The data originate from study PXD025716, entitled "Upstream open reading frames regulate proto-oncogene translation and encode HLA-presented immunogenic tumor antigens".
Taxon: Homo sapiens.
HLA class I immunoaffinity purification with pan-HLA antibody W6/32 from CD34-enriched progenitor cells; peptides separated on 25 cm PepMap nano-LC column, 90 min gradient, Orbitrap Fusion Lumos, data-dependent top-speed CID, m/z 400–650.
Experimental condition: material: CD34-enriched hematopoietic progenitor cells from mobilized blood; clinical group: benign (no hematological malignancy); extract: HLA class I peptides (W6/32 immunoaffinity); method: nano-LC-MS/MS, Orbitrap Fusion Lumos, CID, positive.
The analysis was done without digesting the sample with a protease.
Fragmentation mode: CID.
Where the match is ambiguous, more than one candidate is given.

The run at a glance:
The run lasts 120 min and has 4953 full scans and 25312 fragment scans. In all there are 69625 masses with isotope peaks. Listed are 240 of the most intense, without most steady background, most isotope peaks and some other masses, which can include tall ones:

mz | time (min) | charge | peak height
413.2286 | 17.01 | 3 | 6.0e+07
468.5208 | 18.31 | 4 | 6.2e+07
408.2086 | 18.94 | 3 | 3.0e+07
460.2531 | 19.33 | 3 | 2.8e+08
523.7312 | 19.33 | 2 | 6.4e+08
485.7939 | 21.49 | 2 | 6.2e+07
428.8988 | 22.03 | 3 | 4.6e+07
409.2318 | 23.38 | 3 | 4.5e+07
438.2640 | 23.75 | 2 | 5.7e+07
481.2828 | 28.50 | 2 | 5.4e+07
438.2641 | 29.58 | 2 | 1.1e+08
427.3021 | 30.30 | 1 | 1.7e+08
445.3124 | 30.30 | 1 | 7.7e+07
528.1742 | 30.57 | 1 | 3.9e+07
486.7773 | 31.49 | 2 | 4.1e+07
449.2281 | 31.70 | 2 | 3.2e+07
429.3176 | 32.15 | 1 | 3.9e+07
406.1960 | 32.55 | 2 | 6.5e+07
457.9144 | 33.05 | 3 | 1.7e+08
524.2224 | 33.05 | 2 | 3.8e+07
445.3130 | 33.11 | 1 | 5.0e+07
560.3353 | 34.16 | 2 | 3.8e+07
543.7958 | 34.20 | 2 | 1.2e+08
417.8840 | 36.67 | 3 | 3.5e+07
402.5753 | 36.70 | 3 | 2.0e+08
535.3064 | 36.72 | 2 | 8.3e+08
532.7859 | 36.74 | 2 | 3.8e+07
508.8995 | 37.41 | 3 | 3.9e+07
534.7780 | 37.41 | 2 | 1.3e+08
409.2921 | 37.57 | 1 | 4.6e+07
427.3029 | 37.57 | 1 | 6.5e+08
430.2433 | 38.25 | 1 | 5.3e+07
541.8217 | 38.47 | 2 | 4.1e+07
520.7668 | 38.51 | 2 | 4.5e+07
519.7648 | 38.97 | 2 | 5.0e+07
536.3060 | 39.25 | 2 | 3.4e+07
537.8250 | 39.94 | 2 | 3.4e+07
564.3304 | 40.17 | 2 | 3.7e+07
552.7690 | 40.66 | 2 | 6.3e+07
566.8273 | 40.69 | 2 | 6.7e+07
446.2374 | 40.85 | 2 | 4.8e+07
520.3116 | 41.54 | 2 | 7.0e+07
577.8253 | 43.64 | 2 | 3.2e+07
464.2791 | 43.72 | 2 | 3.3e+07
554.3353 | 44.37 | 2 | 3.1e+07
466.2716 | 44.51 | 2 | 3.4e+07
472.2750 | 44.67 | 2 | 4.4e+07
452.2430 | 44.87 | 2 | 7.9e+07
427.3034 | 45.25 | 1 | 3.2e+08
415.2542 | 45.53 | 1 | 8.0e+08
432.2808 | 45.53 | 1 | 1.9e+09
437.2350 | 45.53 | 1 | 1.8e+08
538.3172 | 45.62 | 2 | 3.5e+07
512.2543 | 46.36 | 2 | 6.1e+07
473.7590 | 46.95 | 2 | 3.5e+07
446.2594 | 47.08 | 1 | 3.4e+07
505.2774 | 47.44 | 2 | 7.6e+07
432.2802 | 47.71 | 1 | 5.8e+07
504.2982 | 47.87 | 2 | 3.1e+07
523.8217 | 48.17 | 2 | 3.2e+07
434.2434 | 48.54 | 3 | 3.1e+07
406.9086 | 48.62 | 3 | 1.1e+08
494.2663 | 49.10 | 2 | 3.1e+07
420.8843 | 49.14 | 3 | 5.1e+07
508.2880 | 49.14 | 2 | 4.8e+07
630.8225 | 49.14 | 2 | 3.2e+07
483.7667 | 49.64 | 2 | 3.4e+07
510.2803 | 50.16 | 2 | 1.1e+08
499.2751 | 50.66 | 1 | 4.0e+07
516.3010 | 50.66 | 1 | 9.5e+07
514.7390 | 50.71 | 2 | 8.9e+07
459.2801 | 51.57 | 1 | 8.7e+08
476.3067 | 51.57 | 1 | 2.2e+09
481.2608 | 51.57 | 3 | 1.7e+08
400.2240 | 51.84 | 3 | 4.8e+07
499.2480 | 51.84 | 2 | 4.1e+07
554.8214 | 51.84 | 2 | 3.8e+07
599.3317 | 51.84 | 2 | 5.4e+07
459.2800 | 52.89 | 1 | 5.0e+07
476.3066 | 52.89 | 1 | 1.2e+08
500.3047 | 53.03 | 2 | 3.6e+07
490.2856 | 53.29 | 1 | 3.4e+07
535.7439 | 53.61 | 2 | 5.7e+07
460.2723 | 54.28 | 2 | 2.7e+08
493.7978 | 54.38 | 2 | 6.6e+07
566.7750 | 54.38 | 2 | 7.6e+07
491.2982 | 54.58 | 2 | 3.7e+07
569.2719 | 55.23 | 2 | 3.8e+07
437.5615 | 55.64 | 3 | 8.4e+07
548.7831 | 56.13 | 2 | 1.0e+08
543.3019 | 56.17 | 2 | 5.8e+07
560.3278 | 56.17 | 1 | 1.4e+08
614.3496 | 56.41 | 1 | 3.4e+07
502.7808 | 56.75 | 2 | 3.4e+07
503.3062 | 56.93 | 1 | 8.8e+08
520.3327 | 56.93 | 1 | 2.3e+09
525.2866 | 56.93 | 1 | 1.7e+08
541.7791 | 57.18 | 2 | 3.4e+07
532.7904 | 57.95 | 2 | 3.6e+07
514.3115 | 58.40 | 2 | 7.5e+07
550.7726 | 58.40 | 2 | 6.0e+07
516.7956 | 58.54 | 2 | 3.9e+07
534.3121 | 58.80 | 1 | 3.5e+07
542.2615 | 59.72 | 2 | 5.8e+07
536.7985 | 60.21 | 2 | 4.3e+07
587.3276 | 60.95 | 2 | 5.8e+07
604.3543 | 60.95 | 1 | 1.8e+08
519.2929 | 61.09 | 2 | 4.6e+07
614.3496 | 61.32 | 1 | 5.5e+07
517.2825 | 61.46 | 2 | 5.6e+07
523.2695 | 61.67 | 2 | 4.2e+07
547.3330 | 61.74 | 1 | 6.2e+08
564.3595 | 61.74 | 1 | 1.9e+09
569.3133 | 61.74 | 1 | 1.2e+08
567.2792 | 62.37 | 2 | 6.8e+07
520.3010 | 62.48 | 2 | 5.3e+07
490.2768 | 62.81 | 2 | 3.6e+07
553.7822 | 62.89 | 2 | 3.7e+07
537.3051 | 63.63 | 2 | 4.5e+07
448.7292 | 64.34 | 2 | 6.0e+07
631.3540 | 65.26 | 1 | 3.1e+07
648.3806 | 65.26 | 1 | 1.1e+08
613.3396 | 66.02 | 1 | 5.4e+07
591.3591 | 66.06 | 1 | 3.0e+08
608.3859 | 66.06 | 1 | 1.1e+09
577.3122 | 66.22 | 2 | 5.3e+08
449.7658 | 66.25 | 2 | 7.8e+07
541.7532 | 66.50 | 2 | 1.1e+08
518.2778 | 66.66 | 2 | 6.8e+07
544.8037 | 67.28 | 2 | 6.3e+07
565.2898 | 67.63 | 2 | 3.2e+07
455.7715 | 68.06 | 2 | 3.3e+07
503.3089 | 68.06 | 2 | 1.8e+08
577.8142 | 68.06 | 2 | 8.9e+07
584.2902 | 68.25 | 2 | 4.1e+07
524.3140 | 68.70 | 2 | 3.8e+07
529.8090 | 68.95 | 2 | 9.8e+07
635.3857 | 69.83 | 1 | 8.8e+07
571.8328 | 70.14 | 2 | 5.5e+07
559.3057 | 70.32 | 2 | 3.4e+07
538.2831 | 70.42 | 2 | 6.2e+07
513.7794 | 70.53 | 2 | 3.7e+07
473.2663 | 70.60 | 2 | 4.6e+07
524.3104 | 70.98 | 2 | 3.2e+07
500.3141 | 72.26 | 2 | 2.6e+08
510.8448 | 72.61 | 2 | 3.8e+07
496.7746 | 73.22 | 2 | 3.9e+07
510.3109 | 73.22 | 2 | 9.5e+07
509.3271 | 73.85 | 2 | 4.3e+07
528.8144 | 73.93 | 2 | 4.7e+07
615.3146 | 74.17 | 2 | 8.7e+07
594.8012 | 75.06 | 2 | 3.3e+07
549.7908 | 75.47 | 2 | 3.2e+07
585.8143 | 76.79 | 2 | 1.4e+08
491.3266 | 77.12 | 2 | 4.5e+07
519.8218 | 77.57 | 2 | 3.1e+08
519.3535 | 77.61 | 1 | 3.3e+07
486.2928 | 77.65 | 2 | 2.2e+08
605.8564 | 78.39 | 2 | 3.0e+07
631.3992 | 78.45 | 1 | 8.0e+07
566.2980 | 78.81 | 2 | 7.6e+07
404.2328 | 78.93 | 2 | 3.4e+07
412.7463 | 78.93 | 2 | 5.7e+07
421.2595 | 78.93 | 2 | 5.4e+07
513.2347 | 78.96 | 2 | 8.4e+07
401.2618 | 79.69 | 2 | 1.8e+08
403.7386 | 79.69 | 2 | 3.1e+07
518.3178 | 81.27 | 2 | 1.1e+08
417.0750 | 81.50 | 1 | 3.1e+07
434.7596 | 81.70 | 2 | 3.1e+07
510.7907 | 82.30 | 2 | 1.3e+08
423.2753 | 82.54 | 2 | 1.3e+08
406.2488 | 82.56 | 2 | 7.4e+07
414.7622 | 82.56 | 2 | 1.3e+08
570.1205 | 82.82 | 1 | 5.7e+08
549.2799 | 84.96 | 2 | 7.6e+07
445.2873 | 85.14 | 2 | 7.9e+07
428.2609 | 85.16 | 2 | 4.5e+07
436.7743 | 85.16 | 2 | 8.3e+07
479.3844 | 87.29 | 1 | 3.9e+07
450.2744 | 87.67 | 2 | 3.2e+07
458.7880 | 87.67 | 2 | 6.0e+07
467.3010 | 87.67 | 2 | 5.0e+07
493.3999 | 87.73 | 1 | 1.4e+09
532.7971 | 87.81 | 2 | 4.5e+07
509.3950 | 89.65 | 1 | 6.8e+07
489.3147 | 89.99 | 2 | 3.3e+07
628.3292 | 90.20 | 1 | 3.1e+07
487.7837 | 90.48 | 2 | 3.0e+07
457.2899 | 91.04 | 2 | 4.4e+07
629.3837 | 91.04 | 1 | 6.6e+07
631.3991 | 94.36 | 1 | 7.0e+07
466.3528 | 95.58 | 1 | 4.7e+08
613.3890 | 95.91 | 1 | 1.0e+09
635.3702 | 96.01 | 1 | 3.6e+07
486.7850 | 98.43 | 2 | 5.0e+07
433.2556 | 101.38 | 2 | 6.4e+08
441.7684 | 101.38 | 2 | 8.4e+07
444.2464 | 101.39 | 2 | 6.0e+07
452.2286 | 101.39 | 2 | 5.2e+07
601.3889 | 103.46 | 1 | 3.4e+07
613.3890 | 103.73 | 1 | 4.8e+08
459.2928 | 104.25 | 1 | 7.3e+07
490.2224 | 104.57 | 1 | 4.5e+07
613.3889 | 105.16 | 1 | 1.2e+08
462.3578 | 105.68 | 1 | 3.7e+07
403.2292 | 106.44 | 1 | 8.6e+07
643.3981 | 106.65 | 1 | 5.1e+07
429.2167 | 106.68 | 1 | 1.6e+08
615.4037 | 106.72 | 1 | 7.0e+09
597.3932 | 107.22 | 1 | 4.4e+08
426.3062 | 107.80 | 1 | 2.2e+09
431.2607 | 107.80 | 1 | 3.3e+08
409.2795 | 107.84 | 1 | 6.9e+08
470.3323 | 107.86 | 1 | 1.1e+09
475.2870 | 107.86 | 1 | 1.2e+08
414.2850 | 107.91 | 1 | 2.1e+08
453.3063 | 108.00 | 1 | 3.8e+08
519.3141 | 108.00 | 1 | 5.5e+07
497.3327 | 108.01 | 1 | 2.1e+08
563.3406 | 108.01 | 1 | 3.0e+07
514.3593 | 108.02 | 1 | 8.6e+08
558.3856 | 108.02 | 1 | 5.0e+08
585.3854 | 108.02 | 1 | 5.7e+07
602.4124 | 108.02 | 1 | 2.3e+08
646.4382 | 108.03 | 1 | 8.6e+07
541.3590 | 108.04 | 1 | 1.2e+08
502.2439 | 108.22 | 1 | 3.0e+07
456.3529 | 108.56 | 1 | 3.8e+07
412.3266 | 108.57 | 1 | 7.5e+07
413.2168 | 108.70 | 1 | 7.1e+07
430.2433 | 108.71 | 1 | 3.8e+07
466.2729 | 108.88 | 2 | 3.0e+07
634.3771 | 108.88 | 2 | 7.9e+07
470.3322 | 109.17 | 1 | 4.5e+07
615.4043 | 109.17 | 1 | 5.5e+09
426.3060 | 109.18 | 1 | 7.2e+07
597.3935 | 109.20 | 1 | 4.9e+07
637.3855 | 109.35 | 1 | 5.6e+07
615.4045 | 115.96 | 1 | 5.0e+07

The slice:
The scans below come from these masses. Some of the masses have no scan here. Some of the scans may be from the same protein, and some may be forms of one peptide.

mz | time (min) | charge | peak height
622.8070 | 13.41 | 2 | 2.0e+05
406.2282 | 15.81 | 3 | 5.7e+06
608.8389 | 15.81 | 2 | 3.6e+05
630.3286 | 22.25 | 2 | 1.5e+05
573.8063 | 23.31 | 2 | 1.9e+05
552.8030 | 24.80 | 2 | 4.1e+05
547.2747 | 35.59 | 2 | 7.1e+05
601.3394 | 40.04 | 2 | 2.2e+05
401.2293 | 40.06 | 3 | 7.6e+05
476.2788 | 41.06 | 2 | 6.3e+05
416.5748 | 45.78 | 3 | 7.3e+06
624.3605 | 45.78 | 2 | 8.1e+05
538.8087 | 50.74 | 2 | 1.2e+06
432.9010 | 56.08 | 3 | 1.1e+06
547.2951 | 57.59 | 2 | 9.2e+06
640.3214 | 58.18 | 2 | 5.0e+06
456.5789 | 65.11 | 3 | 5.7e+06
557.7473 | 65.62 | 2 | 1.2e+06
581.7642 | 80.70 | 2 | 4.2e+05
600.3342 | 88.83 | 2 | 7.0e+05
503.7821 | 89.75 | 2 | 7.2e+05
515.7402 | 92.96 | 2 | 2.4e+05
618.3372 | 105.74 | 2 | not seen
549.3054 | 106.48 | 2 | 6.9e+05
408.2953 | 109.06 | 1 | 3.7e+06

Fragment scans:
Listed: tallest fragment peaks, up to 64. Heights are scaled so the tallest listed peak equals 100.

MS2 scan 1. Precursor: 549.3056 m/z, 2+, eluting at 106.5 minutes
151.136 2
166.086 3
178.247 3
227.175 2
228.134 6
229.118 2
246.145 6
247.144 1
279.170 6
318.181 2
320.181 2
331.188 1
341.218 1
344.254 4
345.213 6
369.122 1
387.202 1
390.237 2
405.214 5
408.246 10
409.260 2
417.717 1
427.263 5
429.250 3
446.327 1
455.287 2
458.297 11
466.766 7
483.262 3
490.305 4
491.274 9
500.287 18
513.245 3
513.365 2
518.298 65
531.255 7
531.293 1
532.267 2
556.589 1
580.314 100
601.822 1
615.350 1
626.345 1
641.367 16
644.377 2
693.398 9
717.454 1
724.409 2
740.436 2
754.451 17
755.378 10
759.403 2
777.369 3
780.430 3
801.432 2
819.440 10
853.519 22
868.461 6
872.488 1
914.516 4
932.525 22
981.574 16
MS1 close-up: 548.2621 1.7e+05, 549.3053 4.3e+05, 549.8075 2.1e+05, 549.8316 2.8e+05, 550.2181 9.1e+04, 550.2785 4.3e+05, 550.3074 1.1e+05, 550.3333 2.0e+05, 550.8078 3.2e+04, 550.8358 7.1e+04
Peptide matches:
1. VFASLPGFLF (99%)
Protein: C-C chemokine receptor type 4 (CCR4, P51679)
Marked peaks: 580.31 -> y5+ | 518.30 -> b5+ | 932.53 -> b9+ | 500.29 -> b5-H2O+ | 819.44 -> b8+ | 693.40 -> y6+ | 279.17 -> y2+ | 405.21 -> b4+ | 914.52 -> b9-H2O+ | 490.31 -> a5+ | 166.09 -> y1+ | 780.43 -> y7+ | 483.26 -> y4+ | 801.43 -> b8-H2O+ | 318.18 -> b3+ | 615.35 -> b6+ | 387.20 -> b4-H2O+ | 247.14 -> b2+
Likely also present: ILIDWLVQV/2 at m/z 549.83, with 227.18 -> b2+ | 246.15 -> y2+ | 345.21 -> y3+ | 455.29 -> b4+ | 458.30 -> y4+ | 641.37 -> b5+ | 644.38 -> y5+ | 754.45 -> b6+ | 759.40 -> y6+ | 853.52 -> b7+ | 872.49 -> y7+ | 981.57 -> b8+

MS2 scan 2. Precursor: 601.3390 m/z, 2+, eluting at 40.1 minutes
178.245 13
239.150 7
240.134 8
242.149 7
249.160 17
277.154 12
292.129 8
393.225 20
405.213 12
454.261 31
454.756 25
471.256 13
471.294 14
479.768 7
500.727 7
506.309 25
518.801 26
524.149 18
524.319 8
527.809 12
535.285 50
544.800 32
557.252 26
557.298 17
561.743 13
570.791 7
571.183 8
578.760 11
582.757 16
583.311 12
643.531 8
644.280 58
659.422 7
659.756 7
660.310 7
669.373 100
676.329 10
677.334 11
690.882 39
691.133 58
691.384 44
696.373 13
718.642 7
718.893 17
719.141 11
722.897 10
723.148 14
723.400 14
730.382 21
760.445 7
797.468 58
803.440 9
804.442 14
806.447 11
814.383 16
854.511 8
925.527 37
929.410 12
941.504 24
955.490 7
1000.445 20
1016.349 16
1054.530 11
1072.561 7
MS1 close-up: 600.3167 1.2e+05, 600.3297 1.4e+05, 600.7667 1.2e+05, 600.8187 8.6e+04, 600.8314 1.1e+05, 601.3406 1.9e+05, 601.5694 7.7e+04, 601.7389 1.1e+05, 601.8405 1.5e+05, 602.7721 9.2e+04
Peptide matches:
1. IYQKYIARF (99%)
Protein: Zinc finger protein castor homolog 1 (CASZ1, Q86V15)
Marked peaks: 669.37 -> y5+ | 797.47 -> y6+ | 925.53 -> y7+ | 544.80 -> y8++ | 518.80 -> b8++ | 506.31 -> y4+ | 454.76 -> y7-NH3++ | 393.23 -> y3+ | 249.16 -> a2+ | 696.37 -> b5+ | 405.21 -> b3+ | 277.15 -> b2+
Likely also present: AEADGLSTNHW/2 at m/z 600.77, with 644.28 -> y5+ | 814.38 -> y7+ | 929.41 -> y8+ | 1000.45 -> y9+

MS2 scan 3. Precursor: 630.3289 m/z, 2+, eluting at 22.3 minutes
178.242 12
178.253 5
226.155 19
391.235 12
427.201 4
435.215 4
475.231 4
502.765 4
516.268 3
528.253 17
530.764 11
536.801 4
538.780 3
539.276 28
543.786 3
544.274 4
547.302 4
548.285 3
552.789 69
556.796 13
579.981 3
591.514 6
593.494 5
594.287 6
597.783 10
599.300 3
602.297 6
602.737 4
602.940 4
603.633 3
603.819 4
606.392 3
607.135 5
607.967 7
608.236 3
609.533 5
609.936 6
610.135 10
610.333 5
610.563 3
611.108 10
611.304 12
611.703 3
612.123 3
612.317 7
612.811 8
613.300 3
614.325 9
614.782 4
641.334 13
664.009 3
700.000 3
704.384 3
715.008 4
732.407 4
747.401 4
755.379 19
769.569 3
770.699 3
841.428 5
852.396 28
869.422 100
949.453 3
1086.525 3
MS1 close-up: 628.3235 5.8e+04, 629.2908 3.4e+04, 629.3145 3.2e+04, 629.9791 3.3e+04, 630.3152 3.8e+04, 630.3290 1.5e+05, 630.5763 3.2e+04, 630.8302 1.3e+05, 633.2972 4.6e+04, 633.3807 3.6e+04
Peptide matches:
1. RQNEINNPKF (90%)
Protein: Splicing factor 3A subunit 1 (SF3A1, Q15459)
Marked peaks: 869.42 -> b7+ | 539.28 -> b9-NH3++ | 852.40 -> b7-NH3+ | 226.16 -> internal PK | 755.38 -> b6+ | 528.25 -> b4+ | 641.33 -> b5+ | 391.24 -> y3+ | 602.30 -> y5-NH3+ | 841.43 -> a7+ | 475.23 -> b8-NH3++ | 435.22 -> b7++ | 732.41 -> y6+ | 1086.53 -> y9-NH3+ | 538.78 -> b9-H2O++ | 949.45 -> b8-NH3+

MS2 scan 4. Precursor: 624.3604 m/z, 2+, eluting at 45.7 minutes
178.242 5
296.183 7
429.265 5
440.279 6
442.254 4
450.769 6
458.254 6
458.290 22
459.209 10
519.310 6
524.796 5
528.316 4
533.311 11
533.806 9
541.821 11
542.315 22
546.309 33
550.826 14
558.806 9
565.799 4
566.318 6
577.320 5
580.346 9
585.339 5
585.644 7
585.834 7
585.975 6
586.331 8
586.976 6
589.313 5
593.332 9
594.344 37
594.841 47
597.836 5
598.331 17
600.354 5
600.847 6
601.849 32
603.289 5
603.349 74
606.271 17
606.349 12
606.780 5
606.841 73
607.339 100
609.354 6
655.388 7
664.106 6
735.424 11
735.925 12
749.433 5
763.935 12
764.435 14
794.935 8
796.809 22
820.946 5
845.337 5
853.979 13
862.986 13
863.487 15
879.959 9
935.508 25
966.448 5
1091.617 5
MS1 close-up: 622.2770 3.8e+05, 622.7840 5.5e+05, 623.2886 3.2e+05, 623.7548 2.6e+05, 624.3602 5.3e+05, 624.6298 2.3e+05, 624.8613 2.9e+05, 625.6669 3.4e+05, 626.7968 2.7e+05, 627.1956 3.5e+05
Peptide matches:
1. RRWRGLGSLF (90%)
Protein: Nesprin-3 (SYNE3, Q6ZMZ3)
Marked peaks: 546.31 -> y9++ | 935.51 -> y8+ | 541.82 -> b9++ | 533.31 -> b9-NH3++ | 593.33 -> y6+ | 296.18 -> b2-NH3+ | 655.39 -> b4+ | 749.43 -> y7+ | 1091.62 -> y9+

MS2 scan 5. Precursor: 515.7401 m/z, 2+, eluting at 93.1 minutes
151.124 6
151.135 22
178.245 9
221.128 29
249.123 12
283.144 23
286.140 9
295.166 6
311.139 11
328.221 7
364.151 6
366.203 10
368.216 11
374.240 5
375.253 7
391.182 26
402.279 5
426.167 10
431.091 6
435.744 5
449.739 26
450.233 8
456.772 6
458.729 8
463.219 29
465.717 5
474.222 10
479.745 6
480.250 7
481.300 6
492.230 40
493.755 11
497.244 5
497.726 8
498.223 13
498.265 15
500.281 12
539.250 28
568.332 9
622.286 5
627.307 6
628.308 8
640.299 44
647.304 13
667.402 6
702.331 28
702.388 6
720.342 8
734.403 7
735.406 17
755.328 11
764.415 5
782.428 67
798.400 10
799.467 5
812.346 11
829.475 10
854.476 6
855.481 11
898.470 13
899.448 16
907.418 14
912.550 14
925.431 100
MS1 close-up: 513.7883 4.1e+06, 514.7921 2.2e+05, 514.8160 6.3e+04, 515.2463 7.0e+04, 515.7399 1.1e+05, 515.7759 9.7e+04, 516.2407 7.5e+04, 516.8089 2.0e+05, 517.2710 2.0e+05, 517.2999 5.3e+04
Peptide matches:
1. YFDLTDGLS (99%)
Protein: Kininogen-1 (KNG1, P01042)
Marked peaks: 925.43 -> b8+ | 640.30 -> b5+ | 492.23 -> y5+ | 539.25 -> b4+ | 702.33 -> y7-H2O+ | 391.18 -> y4+ | 283.14 -> a2+ | 907.42 -> b8-H2O+ | 755.33 -> b6+ | 812.35 -> b7+ | 311.14 -> b2+ | 426.17 -> b3+ | 474.22 -> y5-H2O+ | 286.14 -> internal DGL | 720.34 -> y7+ | 622.29 -> b5-H2O+

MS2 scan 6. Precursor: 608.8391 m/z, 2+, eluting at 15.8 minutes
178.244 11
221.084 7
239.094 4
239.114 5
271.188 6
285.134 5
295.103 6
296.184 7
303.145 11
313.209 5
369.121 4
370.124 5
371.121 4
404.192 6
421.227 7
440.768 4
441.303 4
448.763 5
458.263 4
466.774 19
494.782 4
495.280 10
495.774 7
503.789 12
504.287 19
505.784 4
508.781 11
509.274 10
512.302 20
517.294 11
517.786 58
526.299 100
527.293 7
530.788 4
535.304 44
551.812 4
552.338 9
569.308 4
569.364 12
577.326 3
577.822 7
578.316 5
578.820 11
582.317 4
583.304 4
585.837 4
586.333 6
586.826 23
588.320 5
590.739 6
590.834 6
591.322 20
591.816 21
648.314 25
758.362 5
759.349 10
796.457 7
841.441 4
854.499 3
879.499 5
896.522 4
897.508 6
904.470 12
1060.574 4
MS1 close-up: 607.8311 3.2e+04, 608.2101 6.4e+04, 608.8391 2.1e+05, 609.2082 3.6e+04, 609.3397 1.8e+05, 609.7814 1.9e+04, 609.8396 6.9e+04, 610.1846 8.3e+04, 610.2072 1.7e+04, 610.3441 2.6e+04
Peptide matches:
1. RRKQPFTHF (99%)
Protein: Activating signal cointegrator 1 complex subunit 1 (ASCC1, Q8N9N2)
Marked peaks: 526.30 -> b8++ | 517.79 -> b8-NH3++ | 648.31 -> y5+ | 904.47 -> y7+ | 569.36 -> b4+ | 517.29 -> b8-H2O++ | 303.15 -> y2+ | 759.35 -> y6-NH3+ | 552.34 -> b4-NH3+ | 296.18 -> b2-NH3+ | 796.46 -> b6-NH3+ | 897.51 -> b7-NH3+ | 404.19 -> y3+ | 285.13 -> y2-H2O+ | 313.21 -> b2+ | 448.76 -> b7-H2O++ | 239.11 -> internal TH | 758.36 -> y6-H2O+ | 441.30 -> b3+ | 1060.57 -> y8+ | 896.52 -> b7-H2O+ | 530.79 -> y8++

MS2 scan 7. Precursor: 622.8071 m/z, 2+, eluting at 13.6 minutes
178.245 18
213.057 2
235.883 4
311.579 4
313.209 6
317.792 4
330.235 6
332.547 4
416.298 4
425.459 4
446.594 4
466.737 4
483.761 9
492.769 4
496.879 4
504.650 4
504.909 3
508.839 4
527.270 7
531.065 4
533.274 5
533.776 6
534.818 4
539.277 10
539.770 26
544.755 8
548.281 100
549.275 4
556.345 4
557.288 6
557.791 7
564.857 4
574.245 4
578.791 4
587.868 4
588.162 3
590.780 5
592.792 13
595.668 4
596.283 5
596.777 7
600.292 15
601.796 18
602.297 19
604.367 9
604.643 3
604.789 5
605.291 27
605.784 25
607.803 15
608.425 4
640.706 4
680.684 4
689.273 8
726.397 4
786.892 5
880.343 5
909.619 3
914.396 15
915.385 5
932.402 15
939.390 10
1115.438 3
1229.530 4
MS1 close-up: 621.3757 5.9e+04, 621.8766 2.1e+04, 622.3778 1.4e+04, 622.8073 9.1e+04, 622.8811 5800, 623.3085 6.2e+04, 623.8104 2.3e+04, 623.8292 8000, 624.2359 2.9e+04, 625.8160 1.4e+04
Peptide matches: unidentified

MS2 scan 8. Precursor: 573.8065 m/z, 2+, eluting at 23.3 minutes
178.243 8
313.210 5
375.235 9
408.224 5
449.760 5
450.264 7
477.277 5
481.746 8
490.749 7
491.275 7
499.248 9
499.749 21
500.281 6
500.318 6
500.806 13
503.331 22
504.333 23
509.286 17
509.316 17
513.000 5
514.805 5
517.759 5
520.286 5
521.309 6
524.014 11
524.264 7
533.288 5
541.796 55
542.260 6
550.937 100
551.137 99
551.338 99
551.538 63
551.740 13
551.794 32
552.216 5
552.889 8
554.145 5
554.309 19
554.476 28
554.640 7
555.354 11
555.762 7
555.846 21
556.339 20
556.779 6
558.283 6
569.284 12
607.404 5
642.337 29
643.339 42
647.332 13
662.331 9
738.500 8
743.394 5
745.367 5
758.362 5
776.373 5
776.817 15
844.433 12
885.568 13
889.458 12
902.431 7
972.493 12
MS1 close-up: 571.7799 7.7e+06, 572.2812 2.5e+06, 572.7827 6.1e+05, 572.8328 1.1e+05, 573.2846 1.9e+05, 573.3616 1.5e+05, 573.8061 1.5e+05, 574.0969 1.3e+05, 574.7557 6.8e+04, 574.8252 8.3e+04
Peptide matches:
1. TRLENMVQR (90%)
Protein: Lysine-specific demethylase 2A (KDM2A, Q9Y2K7)
Marked peaks: 647.33 -> y5+ | 889.46 -> y7+ | 972.49 -> b8+ | 844.43 -> b7+ | 500.28 -> b4+ | 776.37 -> y6+ | 758.36 -> y6-H2O+ | 745.37 -> b6+ | 533.29 -> y4+

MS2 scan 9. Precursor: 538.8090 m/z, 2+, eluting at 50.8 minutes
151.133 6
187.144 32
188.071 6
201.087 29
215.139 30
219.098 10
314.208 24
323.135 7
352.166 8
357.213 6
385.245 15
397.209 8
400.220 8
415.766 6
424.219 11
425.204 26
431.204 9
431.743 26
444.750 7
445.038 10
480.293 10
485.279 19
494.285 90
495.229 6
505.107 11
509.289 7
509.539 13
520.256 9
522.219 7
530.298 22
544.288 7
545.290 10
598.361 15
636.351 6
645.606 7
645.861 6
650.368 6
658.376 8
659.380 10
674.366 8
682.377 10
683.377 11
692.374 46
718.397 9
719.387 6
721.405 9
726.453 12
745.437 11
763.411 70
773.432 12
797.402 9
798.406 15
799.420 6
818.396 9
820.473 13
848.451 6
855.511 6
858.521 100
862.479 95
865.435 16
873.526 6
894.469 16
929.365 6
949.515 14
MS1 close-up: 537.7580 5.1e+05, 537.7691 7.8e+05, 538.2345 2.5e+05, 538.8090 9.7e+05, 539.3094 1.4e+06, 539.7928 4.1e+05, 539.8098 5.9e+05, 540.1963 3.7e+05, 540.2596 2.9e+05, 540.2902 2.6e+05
Peptide matches:
1. TLVAGRFIEA (99%)
Protein: ATPase family AAA domain-containing protein 3A (ATAD3A, Q9NVI7)
Marked peaks: 858.52 -> b8+ | 862.48 -> y8+ | 494.29 -> b9++ | 763.41 -> y7+ | 692.37 -> y6+ | 187.14 -> a2+ | 215.14 -> b2+ | 201.09 -> y2-H2O+ | 431.74 -> y8++ | 314.21 -> b3+ | 530.30 -> precursor-NH3++ | 485.28 -> b9-H2O++ | 385.25 -> b4+ | 745.44 -> b7+ | 219.10 -> y2+ | 674.37 -> y6-H2O+

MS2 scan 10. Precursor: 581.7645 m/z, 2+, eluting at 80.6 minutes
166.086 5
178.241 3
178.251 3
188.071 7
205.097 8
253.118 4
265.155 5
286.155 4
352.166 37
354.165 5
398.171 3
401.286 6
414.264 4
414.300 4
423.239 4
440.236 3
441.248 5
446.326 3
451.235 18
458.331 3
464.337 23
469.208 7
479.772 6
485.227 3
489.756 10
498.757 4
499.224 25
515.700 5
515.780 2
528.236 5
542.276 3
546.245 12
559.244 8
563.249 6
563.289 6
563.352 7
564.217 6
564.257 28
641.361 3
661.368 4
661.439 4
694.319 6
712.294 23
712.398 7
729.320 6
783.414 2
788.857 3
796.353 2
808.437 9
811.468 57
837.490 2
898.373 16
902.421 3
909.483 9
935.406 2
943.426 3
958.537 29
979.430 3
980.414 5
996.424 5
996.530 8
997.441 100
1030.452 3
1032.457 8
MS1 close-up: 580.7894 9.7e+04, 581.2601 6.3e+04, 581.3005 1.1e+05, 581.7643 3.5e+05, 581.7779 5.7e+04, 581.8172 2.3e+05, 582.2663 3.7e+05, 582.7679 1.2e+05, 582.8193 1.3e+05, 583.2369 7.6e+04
Peptide matches:
1. YYAADQWVF (99%)
Protein: C-C chemokine receptor type 4 (CCR4, P51679)
Marked peaks: 997.44 -> b8+ | 712.29 -> b6+ | 451.24 -> y3+ | 898.37 -> b7+ | 469.21 -> b4+ | 694.32 -> y5+ | 166.09 -> y1+ | 265.16 -> y2+ | 980.41 -> b8-NH3+ | 979.43 -> b8-H2O+ | 398.17 -> b3+
Likely also present: RYLDLFTSF/2 at m/z 581.30, with 253.12 -> y2+ | 354.17 -> y3+ | 661.37 -> b5+ | 808.44 -> b6+ | 909.48 -> b7+

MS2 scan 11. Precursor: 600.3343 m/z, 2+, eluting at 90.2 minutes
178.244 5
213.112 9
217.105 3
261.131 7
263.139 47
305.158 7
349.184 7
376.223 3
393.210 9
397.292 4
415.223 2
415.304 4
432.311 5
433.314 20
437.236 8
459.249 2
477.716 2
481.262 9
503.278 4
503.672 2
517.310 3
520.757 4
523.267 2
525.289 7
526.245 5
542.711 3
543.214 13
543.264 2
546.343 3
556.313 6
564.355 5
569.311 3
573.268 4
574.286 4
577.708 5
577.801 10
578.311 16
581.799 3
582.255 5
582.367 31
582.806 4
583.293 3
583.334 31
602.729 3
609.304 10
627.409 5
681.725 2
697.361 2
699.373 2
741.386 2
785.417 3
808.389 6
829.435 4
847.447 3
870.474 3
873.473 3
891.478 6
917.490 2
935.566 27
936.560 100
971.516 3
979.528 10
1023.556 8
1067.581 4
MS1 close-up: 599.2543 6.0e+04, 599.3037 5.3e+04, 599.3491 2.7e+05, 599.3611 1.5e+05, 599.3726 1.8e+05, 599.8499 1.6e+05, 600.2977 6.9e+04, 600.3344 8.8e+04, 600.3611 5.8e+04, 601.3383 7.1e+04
Peptide matches: unidentified

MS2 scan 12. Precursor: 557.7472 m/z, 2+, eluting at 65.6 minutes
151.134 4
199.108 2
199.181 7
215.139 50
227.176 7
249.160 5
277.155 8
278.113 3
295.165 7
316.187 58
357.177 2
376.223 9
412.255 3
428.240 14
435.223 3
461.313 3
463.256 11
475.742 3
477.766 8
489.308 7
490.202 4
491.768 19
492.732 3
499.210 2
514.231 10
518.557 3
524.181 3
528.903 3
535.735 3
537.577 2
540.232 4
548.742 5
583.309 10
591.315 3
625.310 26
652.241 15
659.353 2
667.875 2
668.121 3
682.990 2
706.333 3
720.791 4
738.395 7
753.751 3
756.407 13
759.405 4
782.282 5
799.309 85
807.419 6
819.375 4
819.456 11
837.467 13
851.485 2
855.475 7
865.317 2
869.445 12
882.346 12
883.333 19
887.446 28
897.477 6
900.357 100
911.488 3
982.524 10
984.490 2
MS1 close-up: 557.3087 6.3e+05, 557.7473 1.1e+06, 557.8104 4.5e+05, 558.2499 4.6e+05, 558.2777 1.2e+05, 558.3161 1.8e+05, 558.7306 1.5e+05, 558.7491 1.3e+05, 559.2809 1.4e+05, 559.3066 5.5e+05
Peptide matches:
1. YNMDQFTPV (99%)
Protein: F-actin-capping protein subunit alpha-1 (CAPZA1, P52907)
Marked peaks: 900.36 -> b7+ | 799.31 -> b6+ | 316.19 -> y3+ | 215.14 -> y2+ | 883.33 -> b7-NH3+ | 652.24 -> b5+ | 882.35 -> b7-H2O+ | 463.26 -> y4+ | 548.74 -> precursor-H2O++ | 782.28 -> b6-NH3+ | 819.38 -> y7-H2O+ | 278.11 -> b2+ | 524.18 -> b4+ | 591.32 -> y5+ | 199.11 -> internal TP
Likely also present: IIMPHNIYL/2 at m/z 557.31, with 227.18 -> b2+ | 295.17 -> y2+ | 659.35 -> y5+ | 756.41 -> y6+ | 819.46 -> b7+ | 887.45 -> y7+ | 982.52 -> b8+

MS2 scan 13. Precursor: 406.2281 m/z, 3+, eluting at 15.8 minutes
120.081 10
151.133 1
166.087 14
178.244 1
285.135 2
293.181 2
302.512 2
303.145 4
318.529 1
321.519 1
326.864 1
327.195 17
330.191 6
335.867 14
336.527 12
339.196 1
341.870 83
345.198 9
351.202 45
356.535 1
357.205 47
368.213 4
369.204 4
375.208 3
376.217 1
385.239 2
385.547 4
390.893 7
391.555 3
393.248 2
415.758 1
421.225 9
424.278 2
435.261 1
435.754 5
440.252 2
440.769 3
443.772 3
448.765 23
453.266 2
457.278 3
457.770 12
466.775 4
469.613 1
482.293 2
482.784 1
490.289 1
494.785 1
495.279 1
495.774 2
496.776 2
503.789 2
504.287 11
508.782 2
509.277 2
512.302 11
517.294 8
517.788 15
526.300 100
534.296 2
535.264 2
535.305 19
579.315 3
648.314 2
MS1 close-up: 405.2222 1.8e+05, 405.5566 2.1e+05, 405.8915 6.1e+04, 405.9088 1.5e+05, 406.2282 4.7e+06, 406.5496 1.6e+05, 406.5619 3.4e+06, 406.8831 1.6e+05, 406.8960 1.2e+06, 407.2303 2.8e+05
Same neutral mass as scan 6, at another charge and at about the same time. Recurring here: scan 6's b8++, y2+ and y5+.
Peptide matches:
1. RRKQPFTHF (90%)
Protein: Activating signal cointegrator 1 complex subunit 1 (ASCC1, Q8N9N2)
Marked peaks: 526.30 -> b8++ | 448.77 -> b7-H2O++ | 517.79 -> b8-NH3++ | 166.09 -> y1+ | 457.77 -> b7++ | 120.08 -> imm. F | 517.29 -> b8-H2O++ | 303.15 -> y2+ | 648.31 -> y5+ | 285.14 -> y2-H2O+ | 424.28 -> b3-NH3+

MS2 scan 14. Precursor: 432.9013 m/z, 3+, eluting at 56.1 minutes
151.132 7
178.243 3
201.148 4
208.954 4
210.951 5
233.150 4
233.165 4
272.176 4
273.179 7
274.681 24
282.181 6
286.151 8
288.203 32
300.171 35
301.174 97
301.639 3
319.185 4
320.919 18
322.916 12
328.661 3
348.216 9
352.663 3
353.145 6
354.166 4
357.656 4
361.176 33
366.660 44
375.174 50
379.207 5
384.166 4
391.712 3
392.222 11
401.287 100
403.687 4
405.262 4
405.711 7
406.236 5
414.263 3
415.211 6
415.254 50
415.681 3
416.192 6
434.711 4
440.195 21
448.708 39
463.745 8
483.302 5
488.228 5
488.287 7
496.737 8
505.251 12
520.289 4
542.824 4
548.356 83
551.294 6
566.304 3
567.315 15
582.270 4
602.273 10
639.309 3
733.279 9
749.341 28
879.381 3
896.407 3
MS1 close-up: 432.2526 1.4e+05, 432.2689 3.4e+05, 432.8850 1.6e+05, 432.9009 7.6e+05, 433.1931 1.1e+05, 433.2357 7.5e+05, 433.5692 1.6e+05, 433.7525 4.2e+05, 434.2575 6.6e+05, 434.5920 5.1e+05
Peptide matches:
1. MRAENFFILR (99%)
Protein: Actin-related protein 2/3 complex subunit 4 (ARPC4, P59998)
Marked peaks: 401.29 -> y3+ | 548.36 -> y4+ | 375.17 -> b6++ | 366.66 -> b6-NH3++ | 448.71 -> b7++ | 288.20 -> y2+ | 749.34 -> b6+ | 274.68 -> y4++ | 440.20 -> b7-NH3++ | 505.25 -> b8++ | 602.27 -> b5+ | 348.22 -> y5++ | 496.74 -> b8-NH3++ | 488.23 -> b4+ | 201.15 -> y3++ | 879.38 -> b7-NH3+ | 896.41 -> b7+ | 301.64 -> b5++

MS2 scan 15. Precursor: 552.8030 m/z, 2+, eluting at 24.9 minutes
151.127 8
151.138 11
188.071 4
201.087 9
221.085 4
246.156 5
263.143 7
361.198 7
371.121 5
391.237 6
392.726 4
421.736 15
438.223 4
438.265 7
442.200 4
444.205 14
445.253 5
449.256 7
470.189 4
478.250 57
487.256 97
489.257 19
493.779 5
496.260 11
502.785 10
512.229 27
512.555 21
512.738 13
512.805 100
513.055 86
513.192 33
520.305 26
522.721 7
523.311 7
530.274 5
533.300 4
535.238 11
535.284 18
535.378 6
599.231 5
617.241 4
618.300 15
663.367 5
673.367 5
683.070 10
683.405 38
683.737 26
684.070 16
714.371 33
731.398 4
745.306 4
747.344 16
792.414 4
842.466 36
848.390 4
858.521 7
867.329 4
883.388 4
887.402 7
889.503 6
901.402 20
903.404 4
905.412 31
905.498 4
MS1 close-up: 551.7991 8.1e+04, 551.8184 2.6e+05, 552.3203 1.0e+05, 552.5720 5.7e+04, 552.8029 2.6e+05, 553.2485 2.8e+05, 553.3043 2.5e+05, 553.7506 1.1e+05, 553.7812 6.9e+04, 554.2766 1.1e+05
Peptide matches:
1. GRHSLYKML (95%)
Protein: Eukaryotic translation initiation factor 3 subunit L (EIF3L, Q9Y262)
Marked peaks: 487.26 -> b8++ | 478.25 -> b8-H2O++ | 842.47 -> b7+ | 714.37 -> b6+ | 421.74 -> b7++ | 263.14 -> y2+ | 391.24 -> y3+ | 533.30 -> b5-H2O+ | 438.22 -> b4+
Likely also present: AEGTEEGARW/2 at m/z 553.25, with 201.09 -> b2+ | 361.20 -> y2+ | 489.26 -> y4+ | 617.24 -> b6+ | 618.30 -> y5+ | 745.31 -> b8+ | 747.34 -> y6+ | 848.39 -> y7+ | 901.40 -> b9+ | 905.41 -> y8+

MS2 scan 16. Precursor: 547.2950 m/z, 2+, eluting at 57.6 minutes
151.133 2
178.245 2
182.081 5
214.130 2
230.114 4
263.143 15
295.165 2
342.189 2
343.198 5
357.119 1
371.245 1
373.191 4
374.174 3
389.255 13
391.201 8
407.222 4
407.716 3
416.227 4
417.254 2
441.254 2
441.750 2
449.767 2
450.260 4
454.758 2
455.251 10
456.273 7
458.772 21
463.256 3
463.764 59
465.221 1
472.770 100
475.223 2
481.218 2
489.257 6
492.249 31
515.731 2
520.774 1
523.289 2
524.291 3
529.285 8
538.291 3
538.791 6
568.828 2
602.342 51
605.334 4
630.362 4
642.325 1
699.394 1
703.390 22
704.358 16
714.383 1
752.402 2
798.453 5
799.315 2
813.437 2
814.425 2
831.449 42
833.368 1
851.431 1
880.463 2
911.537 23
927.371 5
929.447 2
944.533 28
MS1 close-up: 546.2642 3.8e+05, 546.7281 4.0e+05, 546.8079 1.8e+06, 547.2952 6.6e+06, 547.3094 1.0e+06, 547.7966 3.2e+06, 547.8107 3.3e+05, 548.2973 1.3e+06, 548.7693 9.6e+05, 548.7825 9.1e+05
Peptide matches:
1. GRQFLTQLM (99%)
Protein: Splicing factor 3A subunit 1 (SF3A1, Q15459)
Marked peaks: 472.77 -> b8++ | 463.76 -> b8-H2O++ | 602.34 -> b5+ | 831.45 -> b7+ | 492.25 -> y4+ | 944.53 -> b8+ | 703.39 -> b6+ | 263.14 -> y2+ | 391.20 -> y3+ | 489.26 -> b4+ | 343.20 -> internal LTQ | 373.19 -> y3-H2O+ | 407.22 -> b7-H2O++ | 416.23 -> b7++ | 605.33 -> y5+ | 230.11 -> internal TQ | 538.29 -> precursor-H2O++ | 374.17 -> y3-NH3+ | 407.72 -> b7-NH3++ | 475.22 -> y4-NH3+ | 813.44 -> b7-H2O+ | 814.43 -> b7-NH3+ | 880.46 -> y7+ | 342.19 -> b3+ | 214.13 -> b2+ | 752.40 -> y6+

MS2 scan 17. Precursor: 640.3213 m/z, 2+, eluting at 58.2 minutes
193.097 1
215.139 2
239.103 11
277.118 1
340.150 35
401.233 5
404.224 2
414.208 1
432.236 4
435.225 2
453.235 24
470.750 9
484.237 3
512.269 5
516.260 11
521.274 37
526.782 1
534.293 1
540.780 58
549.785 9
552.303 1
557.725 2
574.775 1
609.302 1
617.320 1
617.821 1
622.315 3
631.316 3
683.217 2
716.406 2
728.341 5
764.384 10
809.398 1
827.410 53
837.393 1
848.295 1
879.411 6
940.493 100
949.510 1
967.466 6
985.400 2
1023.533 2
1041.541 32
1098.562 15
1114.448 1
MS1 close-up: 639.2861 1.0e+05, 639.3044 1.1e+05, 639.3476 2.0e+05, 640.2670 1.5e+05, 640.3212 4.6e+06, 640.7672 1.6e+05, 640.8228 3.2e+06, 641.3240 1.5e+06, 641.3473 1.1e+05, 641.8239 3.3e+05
Peptide matches:
1. RIMDPDVITGY (99%)
Protein: DNA polymerase delta catalytic subunit (POLD1, P28340)
Marked peaks: 940.49 -> b8+ | 540.78 -> b10-H2O++ | 827.41 -> b7+ | 521.27 -> b9++ | 340.15 -> y3+ | 1041.54 -> b9+ | 453.24 -> y4+ | 1098.56 -> b10+ | 239.10 -> y2+ | 516.26 -> b4+ | 764.38 -> y7+ | 549.79 -> b10++ | 470.75 -> b8++ | 879.41 -> y8+ | 728.34 -> b6+ | 401.23 -> b3+ | 512.27 -> b9-H2O++ | 631.32 -> precursor-H2O++ | 1023.53 -> b9-H2O+ | 435.23 -> y4-H2O+ | 215.14 -> internal IT | 414.21 -> b7++ | 552.30 -> y5+ | 809.40 -> b7-H2O+ | 534.29 -> y5-H2O+

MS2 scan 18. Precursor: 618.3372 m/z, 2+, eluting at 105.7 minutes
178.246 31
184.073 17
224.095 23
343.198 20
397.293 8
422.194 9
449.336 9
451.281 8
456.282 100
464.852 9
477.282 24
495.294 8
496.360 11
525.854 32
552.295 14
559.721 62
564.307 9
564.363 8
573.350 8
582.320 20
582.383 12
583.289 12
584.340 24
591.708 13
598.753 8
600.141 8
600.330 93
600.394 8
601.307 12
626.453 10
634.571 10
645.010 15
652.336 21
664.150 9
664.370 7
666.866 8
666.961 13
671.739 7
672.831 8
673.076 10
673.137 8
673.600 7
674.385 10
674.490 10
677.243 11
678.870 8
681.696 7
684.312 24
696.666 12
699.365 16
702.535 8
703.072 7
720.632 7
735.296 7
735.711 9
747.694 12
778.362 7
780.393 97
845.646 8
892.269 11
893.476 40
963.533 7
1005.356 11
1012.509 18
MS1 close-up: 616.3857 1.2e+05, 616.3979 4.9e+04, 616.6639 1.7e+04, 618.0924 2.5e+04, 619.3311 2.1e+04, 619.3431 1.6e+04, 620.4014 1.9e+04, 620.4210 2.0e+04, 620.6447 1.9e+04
Peptide matches:
1. YLFDIQLPNI (90%)
Protein: (E3-independent) E2 ubiquitin-conjugating enzyme (UBE2O, Q9C0C9)
Marked peaks: 456.28 -> y4+ | 780.39 -> b6+ | 893.48 -> b7+ | 584.34 -> y5+ | 652.34 -> b5+ | 343.20 -> y3+

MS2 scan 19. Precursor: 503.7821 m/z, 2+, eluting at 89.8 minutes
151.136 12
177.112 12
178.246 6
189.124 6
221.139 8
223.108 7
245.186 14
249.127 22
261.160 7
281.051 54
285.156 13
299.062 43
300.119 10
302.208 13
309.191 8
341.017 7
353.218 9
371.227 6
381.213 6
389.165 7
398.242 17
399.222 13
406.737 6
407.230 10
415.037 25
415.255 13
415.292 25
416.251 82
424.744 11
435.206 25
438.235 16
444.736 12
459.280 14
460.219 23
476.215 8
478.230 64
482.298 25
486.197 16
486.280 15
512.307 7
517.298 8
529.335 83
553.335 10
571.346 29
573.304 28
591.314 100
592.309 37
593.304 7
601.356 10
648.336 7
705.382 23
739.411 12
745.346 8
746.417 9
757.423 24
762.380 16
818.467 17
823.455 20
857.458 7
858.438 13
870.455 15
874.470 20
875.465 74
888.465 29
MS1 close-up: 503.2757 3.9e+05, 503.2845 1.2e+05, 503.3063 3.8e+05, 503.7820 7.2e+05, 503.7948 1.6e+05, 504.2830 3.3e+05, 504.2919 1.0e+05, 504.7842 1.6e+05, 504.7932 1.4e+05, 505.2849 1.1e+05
Peptide matches:
1. SYGGLLGNLL (98%)
Protein: Golgi to ER traffic protein 4 homolog (GET4, Q7L5D6)
Marked peaks: 591.31 -> b6+ | 529.34 -> y5+ | 416.25 -> y4+ | 875.47 -> b9+ | 478.23 -> b5+ | 573.30 -> b6-H2O+ | 460.22 -> b5-H2O+ | 398.24 -> y4-H2O+ | 762.38 -> b8+ | 245.19 -> y2+ | 858.44 -> b9-NH3+ | 285.16 -> internal LGN | 399.22 -> y4-NH3+ | 745.35 -> b8-NH3+ | 512.31 -> y5-NH3+ | 223.11 -> a2+ | 648.34 -> b7+ | 857.46 -> b9-H2O+
Likely also present: TLATIAWMV/2 at m/z 503.28, with 249.13 -> y2+ | 435.21 -> y3+ | 571.35 -> b6+ | 757.42 -> b7+ | 888.47 -> b8+

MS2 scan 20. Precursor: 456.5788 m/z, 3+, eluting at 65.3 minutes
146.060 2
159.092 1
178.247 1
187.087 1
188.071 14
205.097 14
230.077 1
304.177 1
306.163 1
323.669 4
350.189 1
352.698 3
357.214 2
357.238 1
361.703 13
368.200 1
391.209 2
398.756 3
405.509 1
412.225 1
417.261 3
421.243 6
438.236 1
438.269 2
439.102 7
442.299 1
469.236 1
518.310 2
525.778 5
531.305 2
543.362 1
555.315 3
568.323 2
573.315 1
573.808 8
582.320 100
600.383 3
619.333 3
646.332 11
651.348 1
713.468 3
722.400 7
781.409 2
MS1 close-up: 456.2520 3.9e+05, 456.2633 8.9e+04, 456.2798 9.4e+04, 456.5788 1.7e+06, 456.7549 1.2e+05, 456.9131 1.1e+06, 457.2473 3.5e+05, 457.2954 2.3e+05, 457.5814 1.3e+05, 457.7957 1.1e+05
Peptide matches:
1. RFLNDPGHLLW (99%)
Protein: Ribonuclease P protein subunit p21 (RPP21, Q9H633)
Marked peaks: 582.32 -> b10++ | 205.10 -> y1+ | 361.70 -> y6++ | 646.33 -> b5+ | 573.81 -> b10-NH3++ | 722.40 -> y6+ | 525.78 -> b9++ | 323.67 -> b5++ | 417.26 -> b3+ | 568.32 -> y4+ | 518.31 -> internal PGHLL | 531.31 -> b4+ | 187.09 -> y1-H2O+ | 304.18 -> b2+ | 230.08 -> internal ND | 573.32 -> b10-H2O++ | 469.24 -> b8++ | 159.09 -> imm. W

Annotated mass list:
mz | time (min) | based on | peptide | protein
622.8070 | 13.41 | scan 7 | unlabelled | -
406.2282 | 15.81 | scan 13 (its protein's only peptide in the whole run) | RRKQPFTHF | ASCC1 (rests on one peptide)
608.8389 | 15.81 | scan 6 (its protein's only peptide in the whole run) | RRKQPFTHF | ASCC1 (rests on one peptide)
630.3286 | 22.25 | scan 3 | RQNEINNPKF | SF3A1
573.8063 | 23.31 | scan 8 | TRLENMVQR | KDM2A
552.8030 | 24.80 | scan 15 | GRHSLYKML | EIF3L
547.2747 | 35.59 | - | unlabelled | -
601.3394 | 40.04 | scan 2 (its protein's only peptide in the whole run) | IYQKYIARF | CASZ1 (rests on one peptide)
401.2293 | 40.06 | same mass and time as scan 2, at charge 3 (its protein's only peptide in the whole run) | IYQKYIARF | CASZ1 (rests on one peptide)
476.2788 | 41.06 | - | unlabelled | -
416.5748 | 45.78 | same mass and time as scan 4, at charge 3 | RRWRGLGSLF | SYNE3
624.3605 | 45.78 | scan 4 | RRWRGLGSLF | SYNE3
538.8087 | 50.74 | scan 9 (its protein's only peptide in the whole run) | TLVAGRFIEA | ATAD3A (rests on one peptide)
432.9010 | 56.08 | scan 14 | MRAENFFILR | ARPC4
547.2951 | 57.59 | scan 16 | GRQFLTQLM | SF3A1
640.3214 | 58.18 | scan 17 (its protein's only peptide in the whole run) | RIMDPDVITGY | POLD1 (rests on one peptide)
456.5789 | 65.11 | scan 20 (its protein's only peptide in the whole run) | RFLNDPGHLLW | RPP21 (rests on one peptide)
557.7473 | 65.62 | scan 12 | YNMDQFTPV | CAPZA1
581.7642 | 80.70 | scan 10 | YYAADQWVF | CCR4
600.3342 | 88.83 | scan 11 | unlabelled | -
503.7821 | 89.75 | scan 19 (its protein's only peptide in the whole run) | SYGGLLGNLL | GET4 (rests on one peptide)
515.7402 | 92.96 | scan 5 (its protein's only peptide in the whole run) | YFDLTDGLS | KNG1 (rests on one peptide)
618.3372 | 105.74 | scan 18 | YLFDIQLPNI | UBE2O
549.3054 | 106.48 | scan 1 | VFASLPGFLF | CCR4
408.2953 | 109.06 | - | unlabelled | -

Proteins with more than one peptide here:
- Scans 1 and 10: 2 peptides of C-C chemokine receptor type 4 (CCR4, P51679). These scans cover residues 97-105 and 166-175 of its 360 residues.
- Scans 3 and 16: 2 peptides of Splicing factor 3A subunit 1 (SF3A1, Q15459). These scans cover residues 72-81 and 178-186 of its 793 residues.